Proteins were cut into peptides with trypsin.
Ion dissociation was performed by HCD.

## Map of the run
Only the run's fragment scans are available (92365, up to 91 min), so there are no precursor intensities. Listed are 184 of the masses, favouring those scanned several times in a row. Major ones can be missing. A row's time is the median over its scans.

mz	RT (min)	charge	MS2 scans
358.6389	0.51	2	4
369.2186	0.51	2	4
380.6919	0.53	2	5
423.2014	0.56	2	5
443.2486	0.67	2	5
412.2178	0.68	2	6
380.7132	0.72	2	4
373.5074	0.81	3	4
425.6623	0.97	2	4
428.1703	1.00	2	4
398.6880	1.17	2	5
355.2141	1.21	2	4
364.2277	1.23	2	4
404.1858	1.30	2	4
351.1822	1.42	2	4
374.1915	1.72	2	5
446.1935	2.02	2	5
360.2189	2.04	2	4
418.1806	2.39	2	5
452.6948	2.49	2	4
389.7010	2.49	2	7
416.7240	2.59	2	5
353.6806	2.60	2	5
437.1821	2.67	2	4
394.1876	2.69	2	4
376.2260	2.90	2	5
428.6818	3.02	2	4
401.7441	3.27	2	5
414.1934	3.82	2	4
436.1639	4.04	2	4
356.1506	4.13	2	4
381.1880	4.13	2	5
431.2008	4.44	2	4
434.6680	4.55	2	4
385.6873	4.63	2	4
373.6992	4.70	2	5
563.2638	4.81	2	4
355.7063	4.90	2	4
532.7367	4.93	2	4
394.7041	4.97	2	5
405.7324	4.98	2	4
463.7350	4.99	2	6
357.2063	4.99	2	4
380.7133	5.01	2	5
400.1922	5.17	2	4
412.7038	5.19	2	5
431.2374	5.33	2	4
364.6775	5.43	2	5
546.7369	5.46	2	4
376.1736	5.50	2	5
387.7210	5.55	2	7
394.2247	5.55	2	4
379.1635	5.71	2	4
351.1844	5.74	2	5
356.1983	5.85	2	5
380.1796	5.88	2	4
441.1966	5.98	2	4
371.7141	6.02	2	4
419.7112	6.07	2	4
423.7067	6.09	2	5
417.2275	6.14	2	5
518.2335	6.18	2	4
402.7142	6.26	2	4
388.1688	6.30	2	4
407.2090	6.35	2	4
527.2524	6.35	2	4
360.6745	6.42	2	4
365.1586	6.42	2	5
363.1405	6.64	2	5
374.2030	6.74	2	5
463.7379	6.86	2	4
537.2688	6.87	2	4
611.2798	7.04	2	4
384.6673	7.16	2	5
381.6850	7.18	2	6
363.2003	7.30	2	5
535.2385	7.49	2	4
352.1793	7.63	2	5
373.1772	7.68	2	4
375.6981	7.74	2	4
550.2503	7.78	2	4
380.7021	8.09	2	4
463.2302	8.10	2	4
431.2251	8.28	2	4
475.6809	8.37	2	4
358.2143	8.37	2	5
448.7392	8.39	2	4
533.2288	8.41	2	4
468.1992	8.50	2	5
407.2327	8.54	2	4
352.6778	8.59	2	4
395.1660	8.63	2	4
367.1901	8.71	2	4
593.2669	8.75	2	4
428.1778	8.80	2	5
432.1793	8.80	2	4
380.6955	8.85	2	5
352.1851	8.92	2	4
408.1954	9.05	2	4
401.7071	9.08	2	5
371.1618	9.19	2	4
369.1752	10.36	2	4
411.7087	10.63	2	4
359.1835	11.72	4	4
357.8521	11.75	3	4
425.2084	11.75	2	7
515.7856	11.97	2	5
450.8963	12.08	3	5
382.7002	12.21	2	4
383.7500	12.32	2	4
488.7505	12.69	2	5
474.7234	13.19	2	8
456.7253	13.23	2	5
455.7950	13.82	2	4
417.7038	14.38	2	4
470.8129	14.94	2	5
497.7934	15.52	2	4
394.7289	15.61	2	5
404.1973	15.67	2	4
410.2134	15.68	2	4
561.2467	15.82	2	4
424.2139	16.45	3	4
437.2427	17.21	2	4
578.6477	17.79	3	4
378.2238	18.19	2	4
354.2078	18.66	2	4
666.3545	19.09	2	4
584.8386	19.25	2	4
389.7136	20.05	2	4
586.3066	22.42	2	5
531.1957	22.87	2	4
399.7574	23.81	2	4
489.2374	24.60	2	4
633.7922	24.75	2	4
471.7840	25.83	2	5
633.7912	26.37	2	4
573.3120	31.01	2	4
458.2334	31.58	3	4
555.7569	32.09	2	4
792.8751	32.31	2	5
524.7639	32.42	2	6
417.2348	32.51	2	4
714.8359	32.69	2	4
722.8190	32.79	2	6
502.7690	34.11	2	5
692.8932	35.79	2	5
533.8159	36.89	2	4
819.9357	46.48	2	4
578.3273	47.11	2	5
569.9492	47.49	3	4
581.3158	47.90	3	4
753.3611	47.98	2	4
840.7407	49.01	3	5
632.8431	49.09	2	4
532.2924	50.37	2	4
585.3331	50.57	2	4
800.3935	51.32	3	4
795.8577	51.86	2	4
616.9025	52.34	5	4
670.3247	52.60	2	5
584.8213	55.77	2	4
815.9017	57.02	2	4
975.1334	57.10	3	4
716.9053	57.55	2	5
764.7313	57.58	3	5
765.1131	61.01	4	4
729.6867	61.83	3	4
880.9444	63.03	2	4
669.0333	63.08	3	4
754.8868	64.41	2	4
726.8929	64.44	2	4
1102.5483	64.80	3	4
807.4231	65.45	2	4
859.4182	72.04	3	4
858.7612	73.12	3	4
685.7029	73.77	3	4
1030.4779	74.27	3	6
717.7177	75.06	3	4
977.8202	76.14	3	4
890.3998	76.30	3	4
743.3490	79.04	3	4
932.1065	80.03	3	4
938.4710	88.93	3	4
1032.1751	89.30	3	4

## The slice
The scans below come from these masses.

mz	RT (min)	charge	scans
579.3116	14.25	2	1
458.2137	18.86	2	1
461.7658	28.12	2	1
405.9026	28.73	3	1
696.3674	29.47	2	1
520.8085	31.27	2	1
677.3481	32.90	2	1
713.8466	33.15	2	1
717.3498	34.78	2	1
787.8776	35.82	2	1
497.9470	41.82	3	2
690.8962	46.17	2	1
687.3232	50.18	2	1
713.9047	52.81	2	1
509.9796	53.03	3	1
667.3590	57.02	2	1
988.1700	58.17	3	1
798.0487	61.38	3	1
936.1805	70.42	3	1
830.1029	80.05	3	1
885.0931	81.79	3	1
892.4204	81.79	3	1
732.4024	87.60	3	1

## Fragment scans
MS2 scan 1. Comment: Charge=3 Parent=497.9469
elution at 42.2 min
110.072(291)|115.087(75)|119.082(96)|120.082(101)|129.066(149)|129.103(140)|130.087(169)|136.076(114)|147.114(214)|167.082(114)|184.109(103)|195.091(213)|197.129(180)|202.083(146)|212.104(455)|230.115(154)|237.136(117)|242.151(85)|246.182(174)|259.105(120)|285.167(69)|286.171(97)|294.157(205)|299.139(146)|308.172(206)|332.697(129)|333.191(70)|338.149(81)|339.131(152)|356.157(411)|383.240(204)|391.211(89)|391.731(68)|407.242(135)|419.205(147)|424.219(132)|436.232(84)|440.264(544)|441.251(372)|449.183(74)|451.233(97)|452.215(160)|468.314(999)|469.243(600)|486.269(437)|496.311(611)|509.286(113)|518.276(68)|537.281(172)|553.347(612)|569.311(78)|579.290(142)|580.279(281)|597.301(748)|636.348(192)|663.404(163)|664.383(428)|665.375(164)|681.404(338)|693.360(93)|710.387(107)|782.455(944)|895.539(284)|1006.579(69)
Peptide matches:
* PNSGLQITQLGHVK (99%)
Peak labels: 782.455 (y_7), 597.301 (b_6), 553.347 (y_5), 469.243 (b_5), 440.264 (y_4), 212.104 (b_2), 664.383 (y_6-NH3), 356.157 (b_4), 441.251 (a_5), 681.404 (y_6), 110.072 (imm H), 895.539 (y_8), 580.279 (b_6-NH3), 147.114 (y_1), 308.172 (int. LGH), 294.157 (int. GHV), 383.240 (y_3), 246.182 (y_2), 130.087 (y_1-NH3), 452.215 (b_5-NH3), 230.115 (int. TQ), 339.131 (b_4-NH3), 202.083 (int. NS), 299.139 (b_3), 579.290 (b_6-H2O), 129.103 (y_1-H2O), 407.242 (int. LGHV), 332.697 (y_6-NH3++), 259.105 (int. NSG), 237.136 (int. HV), 710.387 (b_7), 184.109 (a_2), 451.233 (b_5-H2O), 693.360 (b_7-NH3), 242.151 (int. LQ), 436.232 (int. QLGH), 338.149 (b_4-H2O), 1006.579 (y_9-NH3), 391.731 (y_7++)

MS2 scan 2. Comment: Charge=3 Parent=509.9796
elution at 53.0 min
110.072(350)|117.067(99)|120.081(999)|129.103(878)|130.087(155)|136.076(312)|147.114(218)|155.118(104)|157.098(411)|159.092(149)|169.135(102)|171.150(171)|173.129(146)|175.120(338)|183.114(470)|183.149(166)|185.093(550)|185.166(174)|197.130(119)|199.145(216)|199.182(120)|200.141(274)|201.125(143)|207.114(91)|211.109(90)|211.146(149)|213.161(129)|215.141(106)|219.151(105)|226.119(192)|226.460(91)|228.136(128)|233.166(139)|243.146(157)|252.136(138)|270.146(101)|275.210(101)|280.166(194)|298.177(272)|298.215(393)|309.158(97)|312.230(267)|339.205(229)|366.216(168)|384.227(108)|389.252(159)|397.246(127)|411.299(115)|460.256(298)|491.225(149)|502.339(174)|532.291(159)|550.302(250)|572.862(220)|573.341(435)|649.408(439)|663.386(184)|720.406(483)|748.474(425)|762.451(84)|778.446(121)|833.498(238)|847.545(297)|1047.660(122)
Peptide matches:
* QVGVPSIVVFLNKK (99%)
Peak labels: 120.081 (imm F), 129.103 (y_1-H2O), 649.408 (y_5), 748.474 (y_6), 847.545 (y_7), 200.141 (a_2), 298.177 (int. PSI), 312.230 (int. IVV), 550.302 (b_6-H2O), 572.862 (y_10++), 147.114 (y_1), 280.166 (int. PSI-H2O), 663.386 (b_7-H2O), 502.339 (y_4), 366.216 (b_4-H2O), 389.252 (y_3), 130.087 (y_1-NH3), 228.136 (b_2), 397.246 (int. VPSI), 1047.660 (y_9), 384.227 (b_4), 275.210 (y_2), 211.109 (b_2-NH3), 762.451 (b_8-H2O)

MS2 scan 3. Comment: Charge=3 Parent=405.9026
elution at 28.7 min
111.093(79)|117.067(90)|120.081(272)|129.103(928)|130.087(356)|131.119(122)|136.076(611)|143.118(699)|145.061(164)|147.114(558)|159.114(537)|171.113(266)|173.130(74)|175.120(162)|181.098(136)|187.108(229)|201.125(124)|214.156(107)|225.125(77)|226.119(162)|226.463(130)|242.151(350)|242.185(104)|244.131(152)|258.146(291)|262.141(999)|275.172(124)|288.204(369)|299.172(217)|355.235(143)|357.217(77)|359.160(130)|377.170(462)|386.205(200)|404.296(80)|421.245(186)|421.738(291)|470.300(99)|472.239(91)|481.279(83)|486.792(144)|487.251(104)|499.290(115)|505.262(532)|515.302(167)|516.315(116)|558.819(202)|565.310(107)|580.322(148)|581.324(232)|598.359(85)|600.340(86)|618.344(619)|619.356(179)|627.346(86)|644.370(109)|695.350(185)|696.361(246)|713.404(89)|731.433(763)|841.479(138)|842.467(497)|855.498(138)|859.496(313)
Peptide matches:
* VSGLQLLKDDK (99%)
Peak labels: 262.141 (y_2), 129.103 (y_1-H2O), 731.433 (y_6), 143.118 (int. GL-CO), 618.344 (y_5), 147.114 (y_1), 159.114 (a_2), 505.262 (y_4), 842.467 (y_7-NH3), 377.170 (y_3), 130.087 (y_1-NH3), 242.151 (int. LQ), 859.496 (y_7), 258.146 (int. SGL), 421.738 (y_7-NH3++), 171.113 (int. GL), 187.108 (b_2), 299.172 (int. GLQ), 558.819 (y_10++), 386.205 (int. SGLQ), 421.245 (y_7-H2O++), 515.302 (y_9++), 145.061 (int. SG), 226.119 (b_3-H2O), 244.131 (b_3), 486.792 (y_8++), 355.235 (int. LQL), 841.479 (y_7-H2O), 359.160 (y_3-H2O), 214.156 (int. LQ-CO), 487.251 (y_4-H2O), 470.300 (int. LLKD), 472.239 (int. LKDD), 117.067 (int. SG-CO), 600.340 (y_5-H2O), 598.359 (b_6), 357.217 (b_4)

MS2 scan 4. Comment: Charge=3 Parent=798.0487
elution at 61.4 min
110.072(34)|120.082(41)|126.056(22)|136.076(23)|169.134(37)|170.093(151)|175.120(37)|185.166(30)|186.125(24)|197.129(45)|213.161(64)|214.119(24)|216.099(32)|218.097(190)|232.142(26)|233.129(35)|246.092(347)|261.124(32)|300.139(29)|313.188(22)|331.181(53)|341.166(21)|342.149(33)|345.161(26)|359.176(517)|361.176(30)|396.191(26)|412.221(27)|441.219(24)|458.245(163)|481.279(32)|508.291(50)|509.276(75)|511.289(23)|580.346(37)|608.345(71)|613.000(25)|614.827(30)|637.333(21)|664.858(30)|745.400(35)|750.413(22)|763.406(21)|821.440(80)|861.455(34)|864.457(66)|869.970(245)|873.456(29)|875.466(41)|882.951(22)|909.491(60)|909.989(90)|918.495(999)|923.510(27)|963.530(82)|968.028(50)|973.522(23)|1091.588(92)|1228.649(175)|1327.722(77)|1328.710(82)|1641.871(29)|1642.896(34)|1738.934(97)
Peptide matches:
* SQSSNDTFPTVMHIAAAMELNK (30%)
* SQSSNDTFPTVMHIAAAMEINK (10%)
These differ only by I and L, which have the same mass.
Peak labels, assuming the first: 120.082 (imm F), 110.072 (imm H), 216.099 (b_2), 763.406 (y_14++)
Looks chimeric with: NMLVVPPGSGIVHQVNLEYLGR/3 at m/z 798.10, with 175.120 (y_1), 232.142 (y_2), 246.092 (b_2), 359.176 (b_3), 458.245 (b_4), 508.291 (y_4), 637.333 (y_5), 750.413 (y_6), 864.457 (y_7), 963.530 (y_8), 1091.588 (y_9), 1228.649 (y_10), 1641.871 (y_15), 1738.934 (y_16)

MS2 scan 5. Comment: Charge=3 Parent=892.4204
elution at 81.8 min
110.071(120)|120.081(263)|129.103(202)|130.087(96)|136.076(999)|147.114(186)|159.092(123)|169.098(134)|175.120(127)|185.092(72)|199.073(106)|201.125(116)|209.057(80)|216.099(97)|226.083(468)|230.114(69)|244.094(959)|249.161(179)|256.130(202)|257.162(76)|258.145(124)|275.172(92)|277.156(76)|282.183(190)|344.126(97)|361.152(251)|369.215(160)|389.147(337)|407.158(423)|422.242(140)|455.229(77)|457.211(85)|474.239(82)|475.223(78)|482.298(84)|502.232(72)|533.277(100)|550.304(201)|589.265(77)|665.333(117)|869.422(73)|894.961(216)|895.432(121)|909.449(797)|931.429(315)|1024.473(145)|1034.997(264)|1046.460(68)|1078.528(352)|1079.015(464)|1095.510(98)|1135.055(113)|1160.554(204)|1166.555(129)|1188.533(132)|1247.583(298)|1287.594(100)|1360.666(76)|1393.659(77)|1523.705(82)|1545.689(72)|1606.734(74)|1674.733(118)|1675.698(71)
Peptide matches:
* ENYISPALLEEEVAADPFDQFQK, carrying a sodium ion in place of a proton (+21.982 Da) at an undetermined site (90%)
Peak labels: 136.076 (imm Y), 244.094 (b_2), 909.449 (y_7), 226.083 (b_2-H2O), 407.158 (b_3), 389.147 (b_3-H2O), 1034.997 (y_18++), 120.081 (imm F), 256.130 (int. SPA), 129.103 (y_1-H2O), 550.304 (y_4), 282.183 (int. PAL), 147.114 (y_1), 249.161 (int. YI-CO), 369.215 (int. ISPA), 422.242 (y_3), 169.098 (int. PA), 1188.533 (y_10), 258.145 (y_2-NH3), 1674.733 (y_14), 665.333 (y_5), 201.125 (int. IS), 1135.055 (y_20++), 533.277 (y_4-NH3), 1287.594 (y_11), 216.099 (a_2), 130.087 (y_1-NH3), 275.172 (y_2), 455.229 (y_7++), 589.265 (b_5-H2O), 257.162 (y_2-H2O), 277.156 (int. YI), 1545.689 (y_13), 502.232 (b_4-H2O), 185.092 (int. SP), 1046.460 (y_8)

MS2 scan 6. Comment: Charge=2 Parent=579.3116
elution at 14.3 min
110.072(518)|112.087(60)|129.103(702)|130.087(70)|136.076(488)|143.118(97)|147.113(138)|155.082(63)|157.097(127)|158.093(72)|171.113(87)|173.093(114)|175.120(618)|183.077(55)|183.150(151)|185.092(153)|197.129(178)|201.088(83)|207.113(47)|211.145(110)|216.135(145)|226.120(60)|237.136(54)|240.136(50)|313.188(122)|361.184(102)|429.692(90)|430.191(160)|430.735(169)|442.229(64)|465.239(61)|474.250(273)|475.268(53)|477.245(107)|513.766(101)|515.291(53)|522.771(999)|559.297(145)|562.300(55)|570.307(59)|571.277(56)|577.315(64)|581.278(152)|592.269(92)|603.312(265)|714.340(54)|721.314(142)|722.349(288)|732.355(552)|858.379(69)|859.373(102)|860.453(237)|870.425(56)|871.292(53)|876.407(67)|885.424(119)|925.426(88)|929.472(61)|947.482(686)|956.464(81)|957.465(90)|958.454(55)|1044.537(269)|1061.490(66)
Peptide matches:
* IPSKEEIADR (99%)
Peak labels: 522.771 (y_9++), 947.482 (y_8), 175.120 (y_1), 732.355 (y_6), 474.250 (y_8++), 1044.537 (y_9), 603.312 (y_5), 860.453 (y_7), 185.092 (int. PS), 183.150 (a_2), 216.135 (int. SK), 157.097 (int. PS-CO), 313.188 (int. PSK), 211.145 (b_2), 361.184 (y_3), 513.766 (y_9-H2O++), 158.093 (y_1-NH3), 442.229 (int. PSKE), 465.239 (y_8-H2O++), 929.472 (y_8-H2O), 112.087 (imm R-NH3), 570.307 (precursor-H2O++), 571.277 (int. PSKEE), 714.340 (y_6-H2O)

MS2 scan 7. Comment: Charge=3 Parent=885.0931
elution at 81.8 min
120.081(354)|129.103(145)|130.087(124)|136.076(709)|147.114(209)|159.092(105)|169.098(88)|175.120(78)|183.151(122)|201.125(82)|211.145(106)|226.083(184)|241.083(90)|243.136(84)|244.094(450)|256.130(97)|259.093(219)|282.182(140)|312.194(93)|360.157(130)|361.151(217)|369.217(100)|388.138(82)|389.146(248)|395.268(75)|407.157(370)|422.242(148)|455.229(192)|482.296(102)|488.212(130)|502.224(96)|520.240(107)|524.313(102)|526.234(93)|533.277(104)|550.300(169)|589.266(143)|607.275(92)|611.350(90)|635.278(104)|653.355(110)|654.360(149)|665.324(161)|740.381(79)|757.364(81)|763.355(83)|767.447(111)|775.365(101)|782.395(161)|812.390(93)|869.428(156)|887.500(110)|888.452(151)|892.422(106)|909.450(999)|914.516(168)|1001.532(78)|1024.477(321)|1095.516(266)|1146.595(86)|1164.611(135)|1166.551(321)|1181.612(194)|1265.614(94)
Against scan 5, this peptide measures about 21.98 Da lighter. Shared peaks include scan 5's b_2, b_3, y_1, y_3, y_4, y_5, y_7 and y_7++. Shifted by that mass: that scan's y_8 to 1024.477, y_10 to 1166.551, y_11 to 1265.614.
Peptide matches:
* ENYISPALLEEEVAADPFDQFQK (99%)
Peak labels: 909.450 (y_7), 136.076 (imm Y), 244.094 (b_2), 407.157 (b_3), 120.081 (imm F), 1166.551 (y_10), 1024.477 (y_8), 1095.516 (y_9), 389.146 (b_3-H2O), 259.093 (int. EE), 147.114 (y_1), 455.229 (y_7++), 226.083 (b_2-H2O), 550.300 (y_4), 665.324 (y_5), 888.452 (b_8), 422.242 (y_3), 129.103 (y_1-H2O), 589.266 (b_5-H2O), 282.182 (int. PAL), 360.157 (int. DPF), 488.212 (int. PFDQ), 130.087 (y_1-NH3), 653.355 (int. PALLEE), 520.240 (b_4), 892.422 (y_7-NH3), 533.277 (y_4-NH3), 524.313 (int. PALLE), 775.365 (b_7), 369.217 (int. ISPA), 256.130 (int. SPA), 1265.614 (y_11), 812.390 (y_6), 607.275 (b_5), 241.083 (int. EE-H2O), 169.098 (int. PA), 243.136 (int. LE), 201.125 (int. IS), 388.138 (int. EEE), 1001.532 (b_9), 395.268 (int. PALL)

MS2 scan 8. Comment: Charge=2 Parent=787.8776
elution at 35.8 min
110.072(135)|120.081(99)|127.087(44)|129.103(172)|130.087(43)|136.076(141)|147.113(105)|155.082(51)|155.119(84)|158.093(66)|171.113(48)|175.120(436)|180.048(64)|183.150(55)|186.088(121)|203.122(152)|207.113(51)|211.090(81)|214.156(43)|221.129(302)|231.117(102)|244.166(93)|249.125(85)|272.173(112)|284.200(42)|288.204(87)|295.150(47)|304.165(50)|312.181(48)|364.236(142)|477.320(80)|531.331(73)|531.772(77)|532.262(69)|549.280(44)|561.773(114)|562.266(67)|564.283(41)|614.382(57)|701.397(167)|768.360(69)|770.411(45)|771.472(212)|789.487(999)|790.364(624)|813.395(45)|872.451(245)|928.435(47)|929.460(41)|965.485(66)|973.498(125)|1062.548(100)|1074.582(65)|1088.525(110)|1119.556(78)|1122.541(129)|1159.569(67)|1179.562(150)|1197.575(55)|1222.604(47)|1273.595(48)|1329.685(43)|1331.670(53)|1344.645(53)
Peptide matches:
* VMANADTPEDALTAR (99%)
Peak labels: 175.120 (y_1), 872.451 (y_8), 203.122 (a_2), 973.498 (y_9), 1088.525 (y_10), 231.117 (b_2), 531.331 (y_5), 1159.569 (y_11), 158.093 (y_1-NH3), 1344.645 (y_13)

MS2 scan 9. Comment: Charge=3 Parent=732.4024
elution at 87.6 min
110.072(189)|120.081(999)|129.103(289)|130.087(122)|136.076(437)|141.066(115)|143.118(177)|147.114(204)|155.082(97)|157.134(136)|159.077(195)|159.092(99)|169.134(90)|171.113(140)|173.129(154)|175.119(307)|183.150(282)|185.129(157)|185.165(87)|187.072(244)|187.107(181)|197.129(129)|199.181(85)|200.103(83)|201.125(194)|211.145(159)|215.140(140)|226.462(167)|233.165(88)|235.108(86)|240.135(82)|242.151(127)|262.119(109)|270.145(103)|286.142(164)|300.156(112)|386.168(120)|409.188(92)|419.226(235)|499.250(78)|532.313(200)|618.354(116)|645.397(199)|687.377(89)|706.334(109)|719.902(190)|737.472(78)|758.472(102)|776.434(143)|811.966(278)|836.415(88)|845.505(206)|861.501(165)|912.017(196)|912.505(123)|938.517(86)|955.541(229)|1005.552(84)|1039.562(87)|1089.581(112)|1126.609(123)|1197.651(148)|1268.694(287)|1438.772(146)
Peptide matches: unidentified

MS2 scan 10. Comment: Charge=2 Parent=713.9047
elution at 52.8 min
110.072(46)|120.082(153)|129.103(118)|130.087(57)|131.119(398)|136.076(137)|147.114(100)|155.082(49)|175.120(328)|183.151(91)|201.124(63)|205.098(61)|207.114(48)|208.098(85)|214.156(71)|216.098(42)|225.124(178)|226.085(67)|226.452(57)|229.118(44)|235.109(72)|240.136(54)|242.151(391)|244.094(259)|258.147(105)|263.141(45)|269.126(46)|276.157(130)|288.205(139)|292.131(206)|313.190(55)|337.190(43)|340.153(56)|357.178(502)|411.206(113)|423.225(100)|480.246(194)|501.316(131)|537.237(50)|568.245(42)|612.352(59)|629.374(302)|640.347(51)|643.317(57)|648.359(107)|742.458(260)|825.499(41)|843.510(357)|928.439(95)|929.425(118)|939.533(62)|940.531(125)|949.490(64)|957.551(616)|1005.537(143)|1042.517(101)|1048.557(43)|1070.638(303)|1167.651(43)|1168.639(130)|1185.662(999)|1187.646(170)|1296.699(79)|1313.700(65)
Peptide matches:
* IQDLNTLQNVLR (99%)
Peak labels: 1185.662 (y_10), 957.551 (y_8), 357.178 (b_3), 242.151 (b_2), 843.510 (y_7), 175.120 (y_1), 1070.638 (y_9), 629.374 (y_5), 742.458 (y_6), 244.094 (int. QD), 225.124 (b_2-NH3), 288.205 (y_2), 501.316 (y_4), 1168.639 (y_10-NH3), 940.531 (y_8-NH3), 648.359 (y_11-H2O++), 1296.699 (y_11-NH3), 214.156 (a_2), 201.124 (int. DL-CO), 939.533 (y_8-H2O), 612.352 (y_5-NH3), 340.153 (b_3-NH3), 229.118 (int. DL), 1167.651 (y_10-H2O), 216.098 (int. NT), 825.499 (y_7-H2O)

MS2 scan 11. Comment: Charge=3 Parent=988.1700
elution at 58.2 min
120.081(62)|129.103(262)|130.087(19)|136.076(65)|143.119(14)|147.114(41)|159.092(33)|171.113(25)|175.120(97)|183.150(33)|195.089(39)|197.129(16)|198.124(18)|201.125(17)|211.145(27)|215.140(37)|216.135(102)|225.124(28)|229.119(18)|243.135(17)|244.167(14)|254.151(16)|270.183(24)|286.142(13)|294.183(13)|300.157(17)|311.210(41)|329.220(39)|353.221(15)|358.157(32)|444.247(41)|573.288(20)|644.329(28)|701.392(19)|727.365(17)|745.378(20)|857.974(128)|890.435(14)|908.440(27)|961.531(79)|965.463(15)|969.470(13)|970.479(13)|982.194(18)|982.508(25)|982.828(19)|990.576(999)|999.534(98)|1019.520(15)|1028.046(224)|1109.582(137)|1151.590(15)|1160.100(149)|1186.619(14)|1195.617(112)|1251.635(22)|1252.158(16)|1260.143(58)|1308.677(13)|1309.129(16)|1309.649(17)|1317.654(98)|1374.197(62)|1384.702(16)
Peptide matches:
* SKLDEATYGPADSLITEELVEEQIRR (90%)
Peak labels: 1028.046 (y_18++), 1160.100 (y_20++), 1109.582 (y_19++), 857.974 (y_14++), 1195.617 (y_21++), 216.135 (b_2), 999.534 (y_17++), 1317.654 (y_23++), 175.120 (y_1), 136.076 (imm Y), 1374.197 (y_24++), 1260.143 (y_22++), 444.247 (b_4), 311.210 (b_3-H2O), 329.220 (b_3), 215.140 (int. IT), 644.329 (b_6), 225.124 (int. EL-H2O), 908.440 (b_8), 982.508 (precursor-NH3+++), 1251.635 (y_22-NH3++), 745.378 (b_7), 573.288 (b_5), 198.124 (b_2-H2O), 229.119 (int. LD), 727.365 (b_7-H2O), 201.125 (int. SL), 243.135 (int. EL), 1384.702 (y_11-NH3), 197.129 (int. IT-H2O), 965.463 (b_9), 1151.590 (y_20-NH3++), 890.435 (b_8-H2O), 1186.619 (y_21-H2O++)

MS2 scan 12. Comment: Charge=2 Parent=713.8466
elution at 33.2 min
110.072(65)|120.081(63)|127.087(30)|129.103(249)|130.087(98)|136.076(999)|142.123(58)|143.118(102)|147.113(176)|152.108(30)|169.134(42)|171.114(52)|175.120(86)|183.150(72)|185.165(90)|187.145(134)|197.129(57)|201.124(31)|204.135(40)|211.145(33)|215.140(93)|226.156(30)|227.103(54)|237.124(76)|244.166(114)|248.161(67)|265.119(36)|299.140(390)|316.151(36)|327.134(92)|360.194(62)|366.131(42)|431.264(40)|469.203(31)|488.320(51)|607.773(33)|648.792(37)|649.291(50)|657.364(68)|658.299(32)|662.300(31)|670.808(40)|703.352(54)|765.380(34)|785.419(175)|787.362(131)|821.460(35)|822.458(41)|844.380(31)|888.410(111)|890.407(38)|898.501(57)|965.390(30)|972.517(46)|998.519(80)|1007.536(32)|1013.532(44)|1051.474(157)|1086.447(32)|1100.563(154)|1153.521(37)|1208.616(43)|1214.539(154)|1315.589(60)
Peptide matches:
* YYSDIAGPENAVK (50%)
* YYSDLAGPENAVK (50%)
These differ only by I and L, which have the same mass.
Peak labels, assuming the first: 136.076 (imm Y), 299.140 (a_2), 129.103 (y_1-H2O), 147.113 (y_1), 785.419 (y_8), 1100.563 (y_11), 143.118 (int. AV-CO), 130.087 (y_1-NH3), 327.134 (b_2), 657.364 (y_6), 898.501 (y_9), 227.103 (int. PE), 171.114 (int. AV), 1013.532 (y_10), 366.131 (int. YSD), 431.264 (y_4), 316.151 (int. SDI)

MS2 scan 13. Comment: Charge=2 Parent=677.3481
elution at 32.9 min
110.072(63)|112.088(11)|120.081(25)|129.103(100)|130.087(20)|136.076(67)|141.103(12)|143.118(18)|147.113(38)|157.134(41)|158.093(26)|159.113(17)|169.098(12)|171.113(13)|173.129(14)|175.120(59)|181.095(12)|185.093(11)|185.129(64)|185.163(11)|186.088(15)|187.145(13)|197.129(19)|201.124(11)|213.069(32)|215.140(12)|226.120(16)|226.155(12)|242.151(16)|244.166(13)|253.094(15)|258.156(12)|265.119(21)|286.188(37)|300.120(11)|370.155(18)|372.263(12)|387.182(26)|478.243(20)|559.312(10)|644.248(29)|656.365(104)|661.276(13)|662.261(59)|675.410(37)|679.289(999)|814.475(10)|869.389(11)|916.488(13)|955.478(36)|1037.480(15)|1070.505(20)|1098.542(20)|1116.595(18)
Peptide matches:
* IAVDPSDPPSVEK (90%)
Peak labels: 656.365 (y_6), 129.103 (y_1-H2O), 185.129 (b_2), 157.134 (a_2), 147.113 (y_1), 955.478 (y_9), 130.087 (y_1-NH3), 1070.505 (y_10), 478.243 (y_9++), 559.312 (y_5)

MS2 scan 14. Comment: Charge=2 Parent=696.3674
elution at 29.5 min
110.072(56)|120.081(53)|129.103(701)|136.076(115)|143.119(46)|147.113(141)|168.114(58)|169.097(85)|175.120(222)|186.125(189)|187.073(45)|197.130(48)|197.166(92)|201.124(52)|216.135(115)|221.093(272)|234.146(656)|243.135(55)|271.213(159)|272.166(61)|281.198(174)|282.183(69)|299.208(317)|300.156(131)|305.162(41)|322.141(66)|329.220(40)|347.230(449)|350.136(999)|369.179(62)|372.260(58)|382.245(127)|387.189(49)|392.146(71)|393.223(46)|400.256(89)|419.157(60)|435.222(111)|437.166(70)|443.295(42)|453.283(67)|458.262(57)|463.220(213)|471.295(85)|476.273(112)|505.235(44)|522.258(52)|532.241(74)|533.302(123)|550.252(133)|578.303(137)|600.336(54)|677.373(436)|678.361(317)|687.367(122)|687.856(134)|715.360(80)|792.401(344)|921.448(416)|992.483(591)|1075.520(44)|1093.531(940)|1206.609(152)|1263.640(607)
Peptide matches:
* KGITAEDVNAAFR (99%)
Peak labels: 1093.531 (y_10), 1263.640 (y_12), 992.483 (y_9), 677.373 (y_6), 921.448 (y_8), 792.401 (y_7), 299.208 (b_3), 175.120 (y_1), 186.125 (b_2), 281.198 (b_3-H2O), 271.213 (a_3), 1206.609 (y_11), 578.303 (y_5), 687.856 (precursor-NH3++), 382.245 (b_4-H2O), 687.367 (precursor-H2O++), 400.256 (b_4), 169.097 (b_2-NH3), 471.295 (b_5), 715.360 (b_7), 282.183 (b_3-NH3), 453.283 (b_5-H2O), 168.114 (b_2-H2O), 372.260 (a_4), 600.336 (b_6), 120.081 (imm F), 393.223 (y_3), 1075.520 (y_10-H2O), 443.295 (a_5), 305.162 (y_2-NH3)

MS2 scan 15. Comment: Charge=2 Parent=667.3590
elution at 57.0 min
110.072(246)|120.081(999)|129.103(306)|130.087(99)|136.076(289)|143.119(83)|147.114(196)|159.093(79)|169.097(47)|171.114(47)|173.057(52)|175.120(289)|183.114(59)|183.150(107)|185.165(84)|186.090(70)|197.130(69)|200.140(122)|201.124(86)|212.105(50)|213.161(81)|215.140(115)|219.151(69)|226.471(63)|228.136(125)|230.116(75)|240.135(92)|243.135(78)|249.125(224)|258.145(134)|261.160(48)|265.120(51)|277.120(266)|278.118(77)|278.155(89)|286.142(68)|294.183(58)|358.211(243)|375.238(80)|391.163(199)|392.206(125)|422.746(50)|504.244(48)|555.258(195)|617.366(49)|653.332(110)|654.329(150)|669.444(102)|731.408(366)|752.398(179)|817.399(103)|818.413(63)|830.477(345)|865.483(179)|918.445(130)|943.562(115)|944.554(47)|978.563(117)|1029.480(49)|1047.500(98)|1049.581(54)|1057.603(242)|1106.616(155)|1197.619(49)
Peptide matches:
* FENLVNSLIER (99%)
Peak labels: 120.081 (imm F), 731.408 (y_6), 830.477 (y_7), 175.120 (y_1), 277.120 (b_2), 1057.603 (y_9), 249.125 (a_2), 391.163 (b_3), 943.562 (y_8), 617.366 (y_5), 504.244 (b_4)

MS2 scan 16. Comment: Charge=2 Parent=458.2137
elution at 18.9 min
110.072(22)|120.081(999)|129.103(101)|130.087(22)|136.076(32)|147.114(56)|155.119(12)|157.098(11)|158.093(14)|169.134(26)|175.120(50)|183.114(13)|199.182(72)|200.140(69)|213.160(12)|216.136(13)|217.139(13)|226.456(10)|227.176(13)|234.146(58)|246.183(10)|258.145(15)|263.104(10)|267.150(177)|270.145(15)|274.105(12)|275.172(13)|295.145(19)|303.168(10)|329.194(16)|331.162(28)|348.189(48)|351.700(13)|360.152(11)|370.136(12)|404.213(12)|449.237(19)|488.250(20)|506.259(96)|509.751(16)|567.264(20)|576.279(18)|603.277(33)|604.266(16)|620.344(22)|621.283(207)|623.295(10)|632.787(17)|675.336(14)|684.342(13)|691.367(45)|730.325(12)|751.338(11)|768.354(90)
Peptide matches:
* FFDGTNSK (99%)
Peak labels: 120.081 (imm F), 621.283 (y_6), 267.150 (a_2), 129.103 (y_1-H2O), 506.259 (y_5), 768.354 (y_7), 234.146 (y_2), 147.114 (y_1), 348.189 (y_3), 603.277 (y_6-H2O), 331.162 (y_3-NH3), 130.087 (y_1-NH3), 488.250 (y_5-H2O), 295.145 (b_2), 449.237 (y_4), 216.136 (y_2-H2O), 274.105 (int. DGT), 360.152 (int. GTNS), 263.104 (int. FD)

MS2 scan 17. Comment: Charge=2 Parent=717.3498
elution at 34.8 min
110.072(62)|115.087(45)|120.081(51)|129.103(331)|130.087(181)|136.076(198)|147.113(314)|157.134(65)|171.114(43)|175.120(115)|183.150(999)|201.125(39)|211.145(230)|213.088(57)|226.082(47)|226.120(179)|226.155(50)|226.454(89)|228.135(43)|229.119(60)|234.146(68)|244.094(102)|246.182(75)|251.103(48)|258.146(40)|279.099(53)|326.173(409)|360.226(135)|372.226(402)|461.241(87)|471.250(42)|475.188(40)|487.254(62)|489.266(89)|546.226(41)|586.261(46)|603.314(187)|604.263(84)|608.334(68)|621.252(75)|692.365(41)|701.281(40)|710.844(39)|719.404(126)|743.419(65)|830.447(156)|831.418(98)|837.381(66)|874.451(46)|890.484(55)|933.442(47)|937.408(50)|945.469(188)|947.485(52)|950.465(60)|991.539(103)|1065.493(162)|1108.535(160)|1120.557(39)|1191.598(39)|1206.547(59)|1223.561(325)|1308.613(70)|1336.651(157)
Peptide matches:
* PLDYDNLNENVK (99%)
Peak labels: 183.150 (a_2), 326.173 (b_3), 129.103 (y_1-H2O), 1223.561 (y_10), 147.113 (y_1), 211.145 (b_2), 136.076 (imm Y), 945.469 (y_8), 603.314 (y_5), 130.087 (y_1-NH3), 1108.535 (y_9), 1336.651 (y_11), 830.447 (y_7), 360.226 (y_3), 244.094 (int. NE), 489.266 (y_4), 604.263 (b_5), 246.182 (y_2), 229.119 (int. LD), 1206.547 (y_10-NH3), 279.099 (int. DY), 251.103 (int. DY-CO), 226.082 (int. NE-H2O), 586.261 (b_5-H2O), 228.135 (int. NL), 701.281 (b_6-NH3), 201.125 (int. LD-CO)

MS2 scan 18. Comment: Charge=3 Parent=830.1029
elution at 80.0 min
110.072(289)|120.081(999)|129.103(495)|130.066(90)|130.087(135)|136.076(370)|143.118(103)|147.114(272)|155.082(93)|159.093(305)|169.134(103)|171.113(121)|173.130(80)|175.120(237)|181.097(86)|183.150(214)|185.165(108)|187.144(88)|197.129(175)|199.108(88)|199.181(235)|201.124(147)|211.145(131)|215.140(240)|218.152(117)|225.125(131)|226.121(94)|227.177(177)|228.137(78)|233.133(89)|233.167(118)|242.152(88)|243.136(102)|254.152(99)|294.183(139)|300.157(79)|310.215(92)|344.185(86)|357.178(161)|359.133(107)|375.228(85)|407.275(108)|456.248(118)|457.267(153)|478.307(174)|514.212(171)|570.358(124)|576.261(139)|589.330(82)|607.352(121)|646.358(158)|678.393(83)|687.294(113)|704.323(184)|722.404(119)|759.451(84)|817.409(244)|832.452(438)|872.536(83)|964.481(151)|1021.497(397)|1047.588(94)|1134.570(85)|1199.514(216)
Peptide matches:
* LLTELLGTPTEADLGFLQNEDAK (99%)
Peak labels: 120.081 (imm F), 129.103 (y_1-H2O), 1021.497 (y_9), 147.114 (y_1), 817.409 (y_7), 199.181 (a_2), 704.323 (y_6), 227.177 (b_2), 357.178 (int. GTPT), 457.267 (b_4), 964.481 (y_8), 201.124 (y_2-NH3), 576.261 (y_5), 130.087 (y_1-NH3), 570.358 (b_5), 218.152 (y_2), 687.294 (y_6-NH3), 310.215 (b_3-H2O), 344.185 (int. LTE), 1134.570 (y_10), 300.157 (int. TPT)

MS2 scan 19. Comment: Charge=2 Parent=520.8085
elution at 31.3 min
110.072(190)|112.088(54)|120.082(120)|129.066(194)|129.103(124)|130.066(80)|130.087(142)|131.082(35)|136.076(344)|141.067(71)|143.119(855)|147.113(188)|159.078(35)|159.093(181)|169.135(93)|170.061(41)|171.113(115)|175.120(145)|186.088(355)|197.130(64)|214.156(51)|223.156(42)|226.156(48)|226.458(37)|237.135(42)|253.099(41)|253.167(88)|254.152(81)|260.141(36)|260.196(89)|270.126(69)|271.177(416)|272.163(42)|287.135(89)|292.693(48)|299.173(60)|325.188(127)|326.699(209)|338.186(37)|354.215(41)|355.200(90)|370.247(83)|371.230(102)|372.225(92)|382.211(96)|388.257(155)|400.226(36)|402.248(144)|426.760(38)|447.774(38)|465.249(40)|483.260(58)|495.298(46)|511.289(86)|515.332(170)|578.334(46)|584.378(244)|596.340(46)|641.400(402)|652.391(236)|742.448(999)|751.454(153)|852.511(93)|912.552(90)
Peptide matches:
* GAGITGPVQLK (99%)
Peak labels: 742.448 (y_7), 271.177 (a_4), 641.400 (y_6), 186.088 (b_3), 584.378 (y_5), 129.066 (b_2), 147.113 (y_1), 388.257 (y_3), 130.087 (y_1-NH3), 325.188 (int. PVQ), 129.103 (y_1-H2O), 371.230 (y_3-NH3), 382.211 (b_5-H2O), 912.552 (y_9), 355.200 (int. TGPV), 260.196 (y_2), 370.247 (y_3-H2O), 254.152 (int. GPV), 299.173 (b_4), 292.693 (y_5++), 272.163 (int. GIT), 447.774 (y_9-H2O++)

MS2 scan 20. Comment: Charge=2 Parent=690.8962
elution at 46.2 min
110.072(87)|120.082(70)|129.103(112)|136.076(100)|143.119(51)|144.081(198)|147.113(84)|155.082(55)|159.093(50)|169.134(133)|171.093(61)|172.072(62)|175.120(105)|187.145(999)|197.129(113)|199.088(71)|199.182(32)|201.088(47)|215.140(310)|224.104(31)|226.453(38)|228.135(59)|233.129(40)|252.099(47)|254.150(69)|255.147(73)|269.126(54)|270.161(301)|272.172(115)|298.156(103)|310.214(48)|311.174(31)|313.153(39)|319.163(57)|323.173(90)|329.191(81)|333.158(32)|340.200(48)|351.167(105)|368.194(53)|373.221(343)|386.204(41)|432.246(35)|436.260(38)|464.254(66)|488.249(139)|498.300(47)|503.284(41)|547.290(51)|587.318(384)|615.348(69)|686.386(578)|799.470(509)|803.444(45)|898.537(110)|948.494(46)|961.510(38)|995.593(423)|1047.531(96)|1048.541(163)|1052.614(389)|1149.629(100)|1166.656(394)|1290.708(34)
Peptide matches:
* TLNGPVLVVDTPR (99%)
Peak labels: 187.145 (a_2), 686.386 (y_6), 799.470 (y_7), 995.593 (y_9), 1166.656 (y_11), 1052.614 (y_10), 587.318 (y_5), 373.221 (y_3), 215.140 (b_2), 488.249 (y_4), 272.172 (y_2), 197.129 (b_2-H2O), 898.537 (y_8), 175.120 (y_1), 1149.629 (y_11-NH3), 255.147 (y_2-NH3), 254.150 (int. GPV), 172.072 (int. NG), 228.135 (int. LN), 155.082 (int. GP), 269.126 (int. NGP), 368.194 (b_4-H2O), 310.214 (int. PVL), 498.300 (y_9++), 386.204 (b_4), 311.174 (b_3-H2O)

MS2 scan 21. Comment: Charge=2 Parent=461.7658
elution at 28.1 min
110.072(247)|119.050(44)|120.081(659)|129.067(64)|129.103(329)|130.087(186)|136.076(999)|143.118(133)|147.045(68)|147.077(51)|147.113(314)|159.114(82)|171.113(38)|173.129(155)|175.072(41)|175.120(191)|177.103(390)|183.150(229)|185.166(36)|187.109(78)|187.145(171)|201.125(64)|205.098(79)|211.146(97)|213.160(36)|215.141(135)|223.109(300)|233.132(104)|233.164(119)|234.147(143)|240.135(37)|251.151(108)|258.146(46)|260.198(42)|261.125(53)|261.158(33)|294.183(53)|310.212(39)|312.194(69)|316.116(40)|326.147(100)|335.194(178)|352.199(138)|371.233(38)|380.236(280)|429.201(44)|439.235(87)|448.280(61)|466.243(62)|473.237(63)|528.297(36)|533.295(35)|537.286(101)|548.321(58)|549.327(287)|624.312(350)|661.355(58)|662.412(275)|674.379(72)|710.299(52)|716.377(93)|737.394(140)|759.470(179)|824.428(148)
Peptide matches:
* YPLTITSK (99%)
Peak labels: 136.076 (imm Y), 129.103 (y_1-H2O), 147.113 (y_1), 549.327 (y_5), 380.236 (y_7++), 662.412 (y_6), 130.087 (y_1-NH3), 759.470 (y_7), 335.194 (y_3), 234.147 (y_2), 233.132 (a_2), 312.194 (int. PLT), 448.280 (y_4), 261.125 (b_2), 294.183 (int. PLT-H2O), 371.233 (y_7-H2O++)

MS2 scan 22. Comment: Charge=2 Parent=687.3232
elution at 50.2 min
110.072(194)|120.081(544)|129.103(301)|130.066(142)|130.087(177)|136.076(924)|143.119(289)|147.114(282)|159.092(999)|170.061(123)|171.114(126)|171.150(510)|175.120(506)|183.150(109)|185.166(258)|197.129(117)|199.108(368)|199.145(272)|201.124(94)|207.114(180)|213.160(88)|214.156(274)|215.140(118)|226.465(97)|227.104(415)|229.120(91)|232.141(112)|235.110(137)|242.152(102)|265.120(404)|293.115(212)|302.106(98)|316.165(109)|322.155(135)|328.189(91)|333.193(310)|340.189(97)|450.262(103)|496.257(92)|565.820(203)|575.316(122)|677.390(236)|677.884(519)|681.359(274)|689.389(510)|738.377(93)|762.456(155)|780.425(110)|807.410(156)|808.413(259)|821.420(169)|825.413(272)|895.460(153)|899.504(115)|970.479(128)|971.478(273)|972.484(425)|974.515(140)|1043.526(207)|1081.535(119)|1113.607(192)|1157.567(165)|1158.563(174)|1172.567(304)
Peptide matches:
* YEWDVGSLNYK (99%)
Peak labels: 159.092 (imm W), 136.076 (imm Y), 265.120 (a_2), 129.103 (y_1-H2O), 147.114 (y_1), 681.359 (y_6), 293.115 (b_2), 130.087 (y_1-NH3), 895.460 (y_8), 1081.535 (y_9), 780.425 (y_7)
Looks chimeric with: VVEAFSYLETGR/2 at m/z 685.85, with 175.120 (y_1), 199.145 (b_2), 232.141 (y_2), 328.189 (b_3), 575.316 (y_5), 738.377 (y_6), 825.413 (y_7), 972.484 (y_8), 1043.526 (y_9), 1172.567 (y_10)

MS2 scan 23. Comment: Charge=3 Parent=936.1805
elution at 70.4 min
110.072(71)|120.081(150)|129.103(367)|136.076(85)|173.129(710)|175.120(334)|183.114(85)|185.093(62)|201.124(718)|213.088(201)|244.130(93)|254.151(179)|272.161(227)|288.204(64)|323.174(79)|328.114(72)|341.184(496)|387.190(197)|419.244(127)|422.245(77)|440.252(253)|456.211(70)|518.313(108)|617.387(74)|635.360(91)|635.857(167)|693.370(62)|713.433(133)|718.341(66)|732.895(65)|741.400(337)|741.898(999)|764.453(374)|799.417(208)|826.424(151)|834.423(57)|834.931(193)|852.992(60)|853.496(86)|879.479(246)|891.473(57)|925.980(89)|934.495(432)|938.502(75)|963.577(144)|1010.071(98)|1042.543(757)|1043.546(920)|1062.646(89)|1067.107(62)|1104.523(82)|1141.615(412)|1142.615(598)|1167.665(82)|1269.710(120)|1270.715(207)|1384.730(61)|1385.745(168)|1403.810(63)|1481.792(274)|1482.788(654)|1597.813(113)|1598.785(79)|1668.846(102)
Peptide matches: no reliable match

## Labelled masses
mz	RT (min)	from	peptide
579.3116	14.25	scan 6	IPSKEEIADR
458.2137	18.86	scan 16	FFDGTNSK
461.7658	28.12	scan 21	YPLTITSK
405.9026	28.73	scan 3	VSGLQLLKDDK
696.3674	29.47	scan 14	KGITAEDVNAAFR
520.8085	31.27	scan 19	GAGITGPVQLK
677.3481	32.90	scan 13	IAVDPSDPPSVEK
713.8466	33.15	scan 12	YYSDIAGPENAVK (I or L uncertain)
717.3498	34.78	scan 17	PLDYDNLNENVK
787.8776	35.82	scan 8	VMANADTPEDALTAR
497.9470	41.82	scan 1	PNSGLQITQLGHVK
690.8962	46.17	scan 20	TLNGPVLVVDTPR
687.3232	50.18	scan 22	YEWDVGSLNYK
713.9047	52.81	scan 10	IQDLNTLQNVLR
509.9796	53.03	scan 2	QVGVPSIVVFLNKK
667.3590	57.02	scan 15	FENLVNSLIER
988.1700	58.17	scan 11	SKLDEATYGPADSLITEELVEEQIRR
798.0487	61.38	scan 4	SQSSNDTFPTVMHIAAAMELNK (only a guess)
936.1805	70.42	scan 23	unknown
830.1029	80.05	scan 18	LLTELLGTPTEADLGFLQNEDAK
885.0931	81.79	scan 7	ENYISPALLEEEVAADPFDQFQK
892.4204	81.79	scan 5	ENYISPALLEEEVAADPFDQFQK + a sodium ion in place of a proton (+21.982 Da) (site open)
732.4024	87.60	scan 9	unknown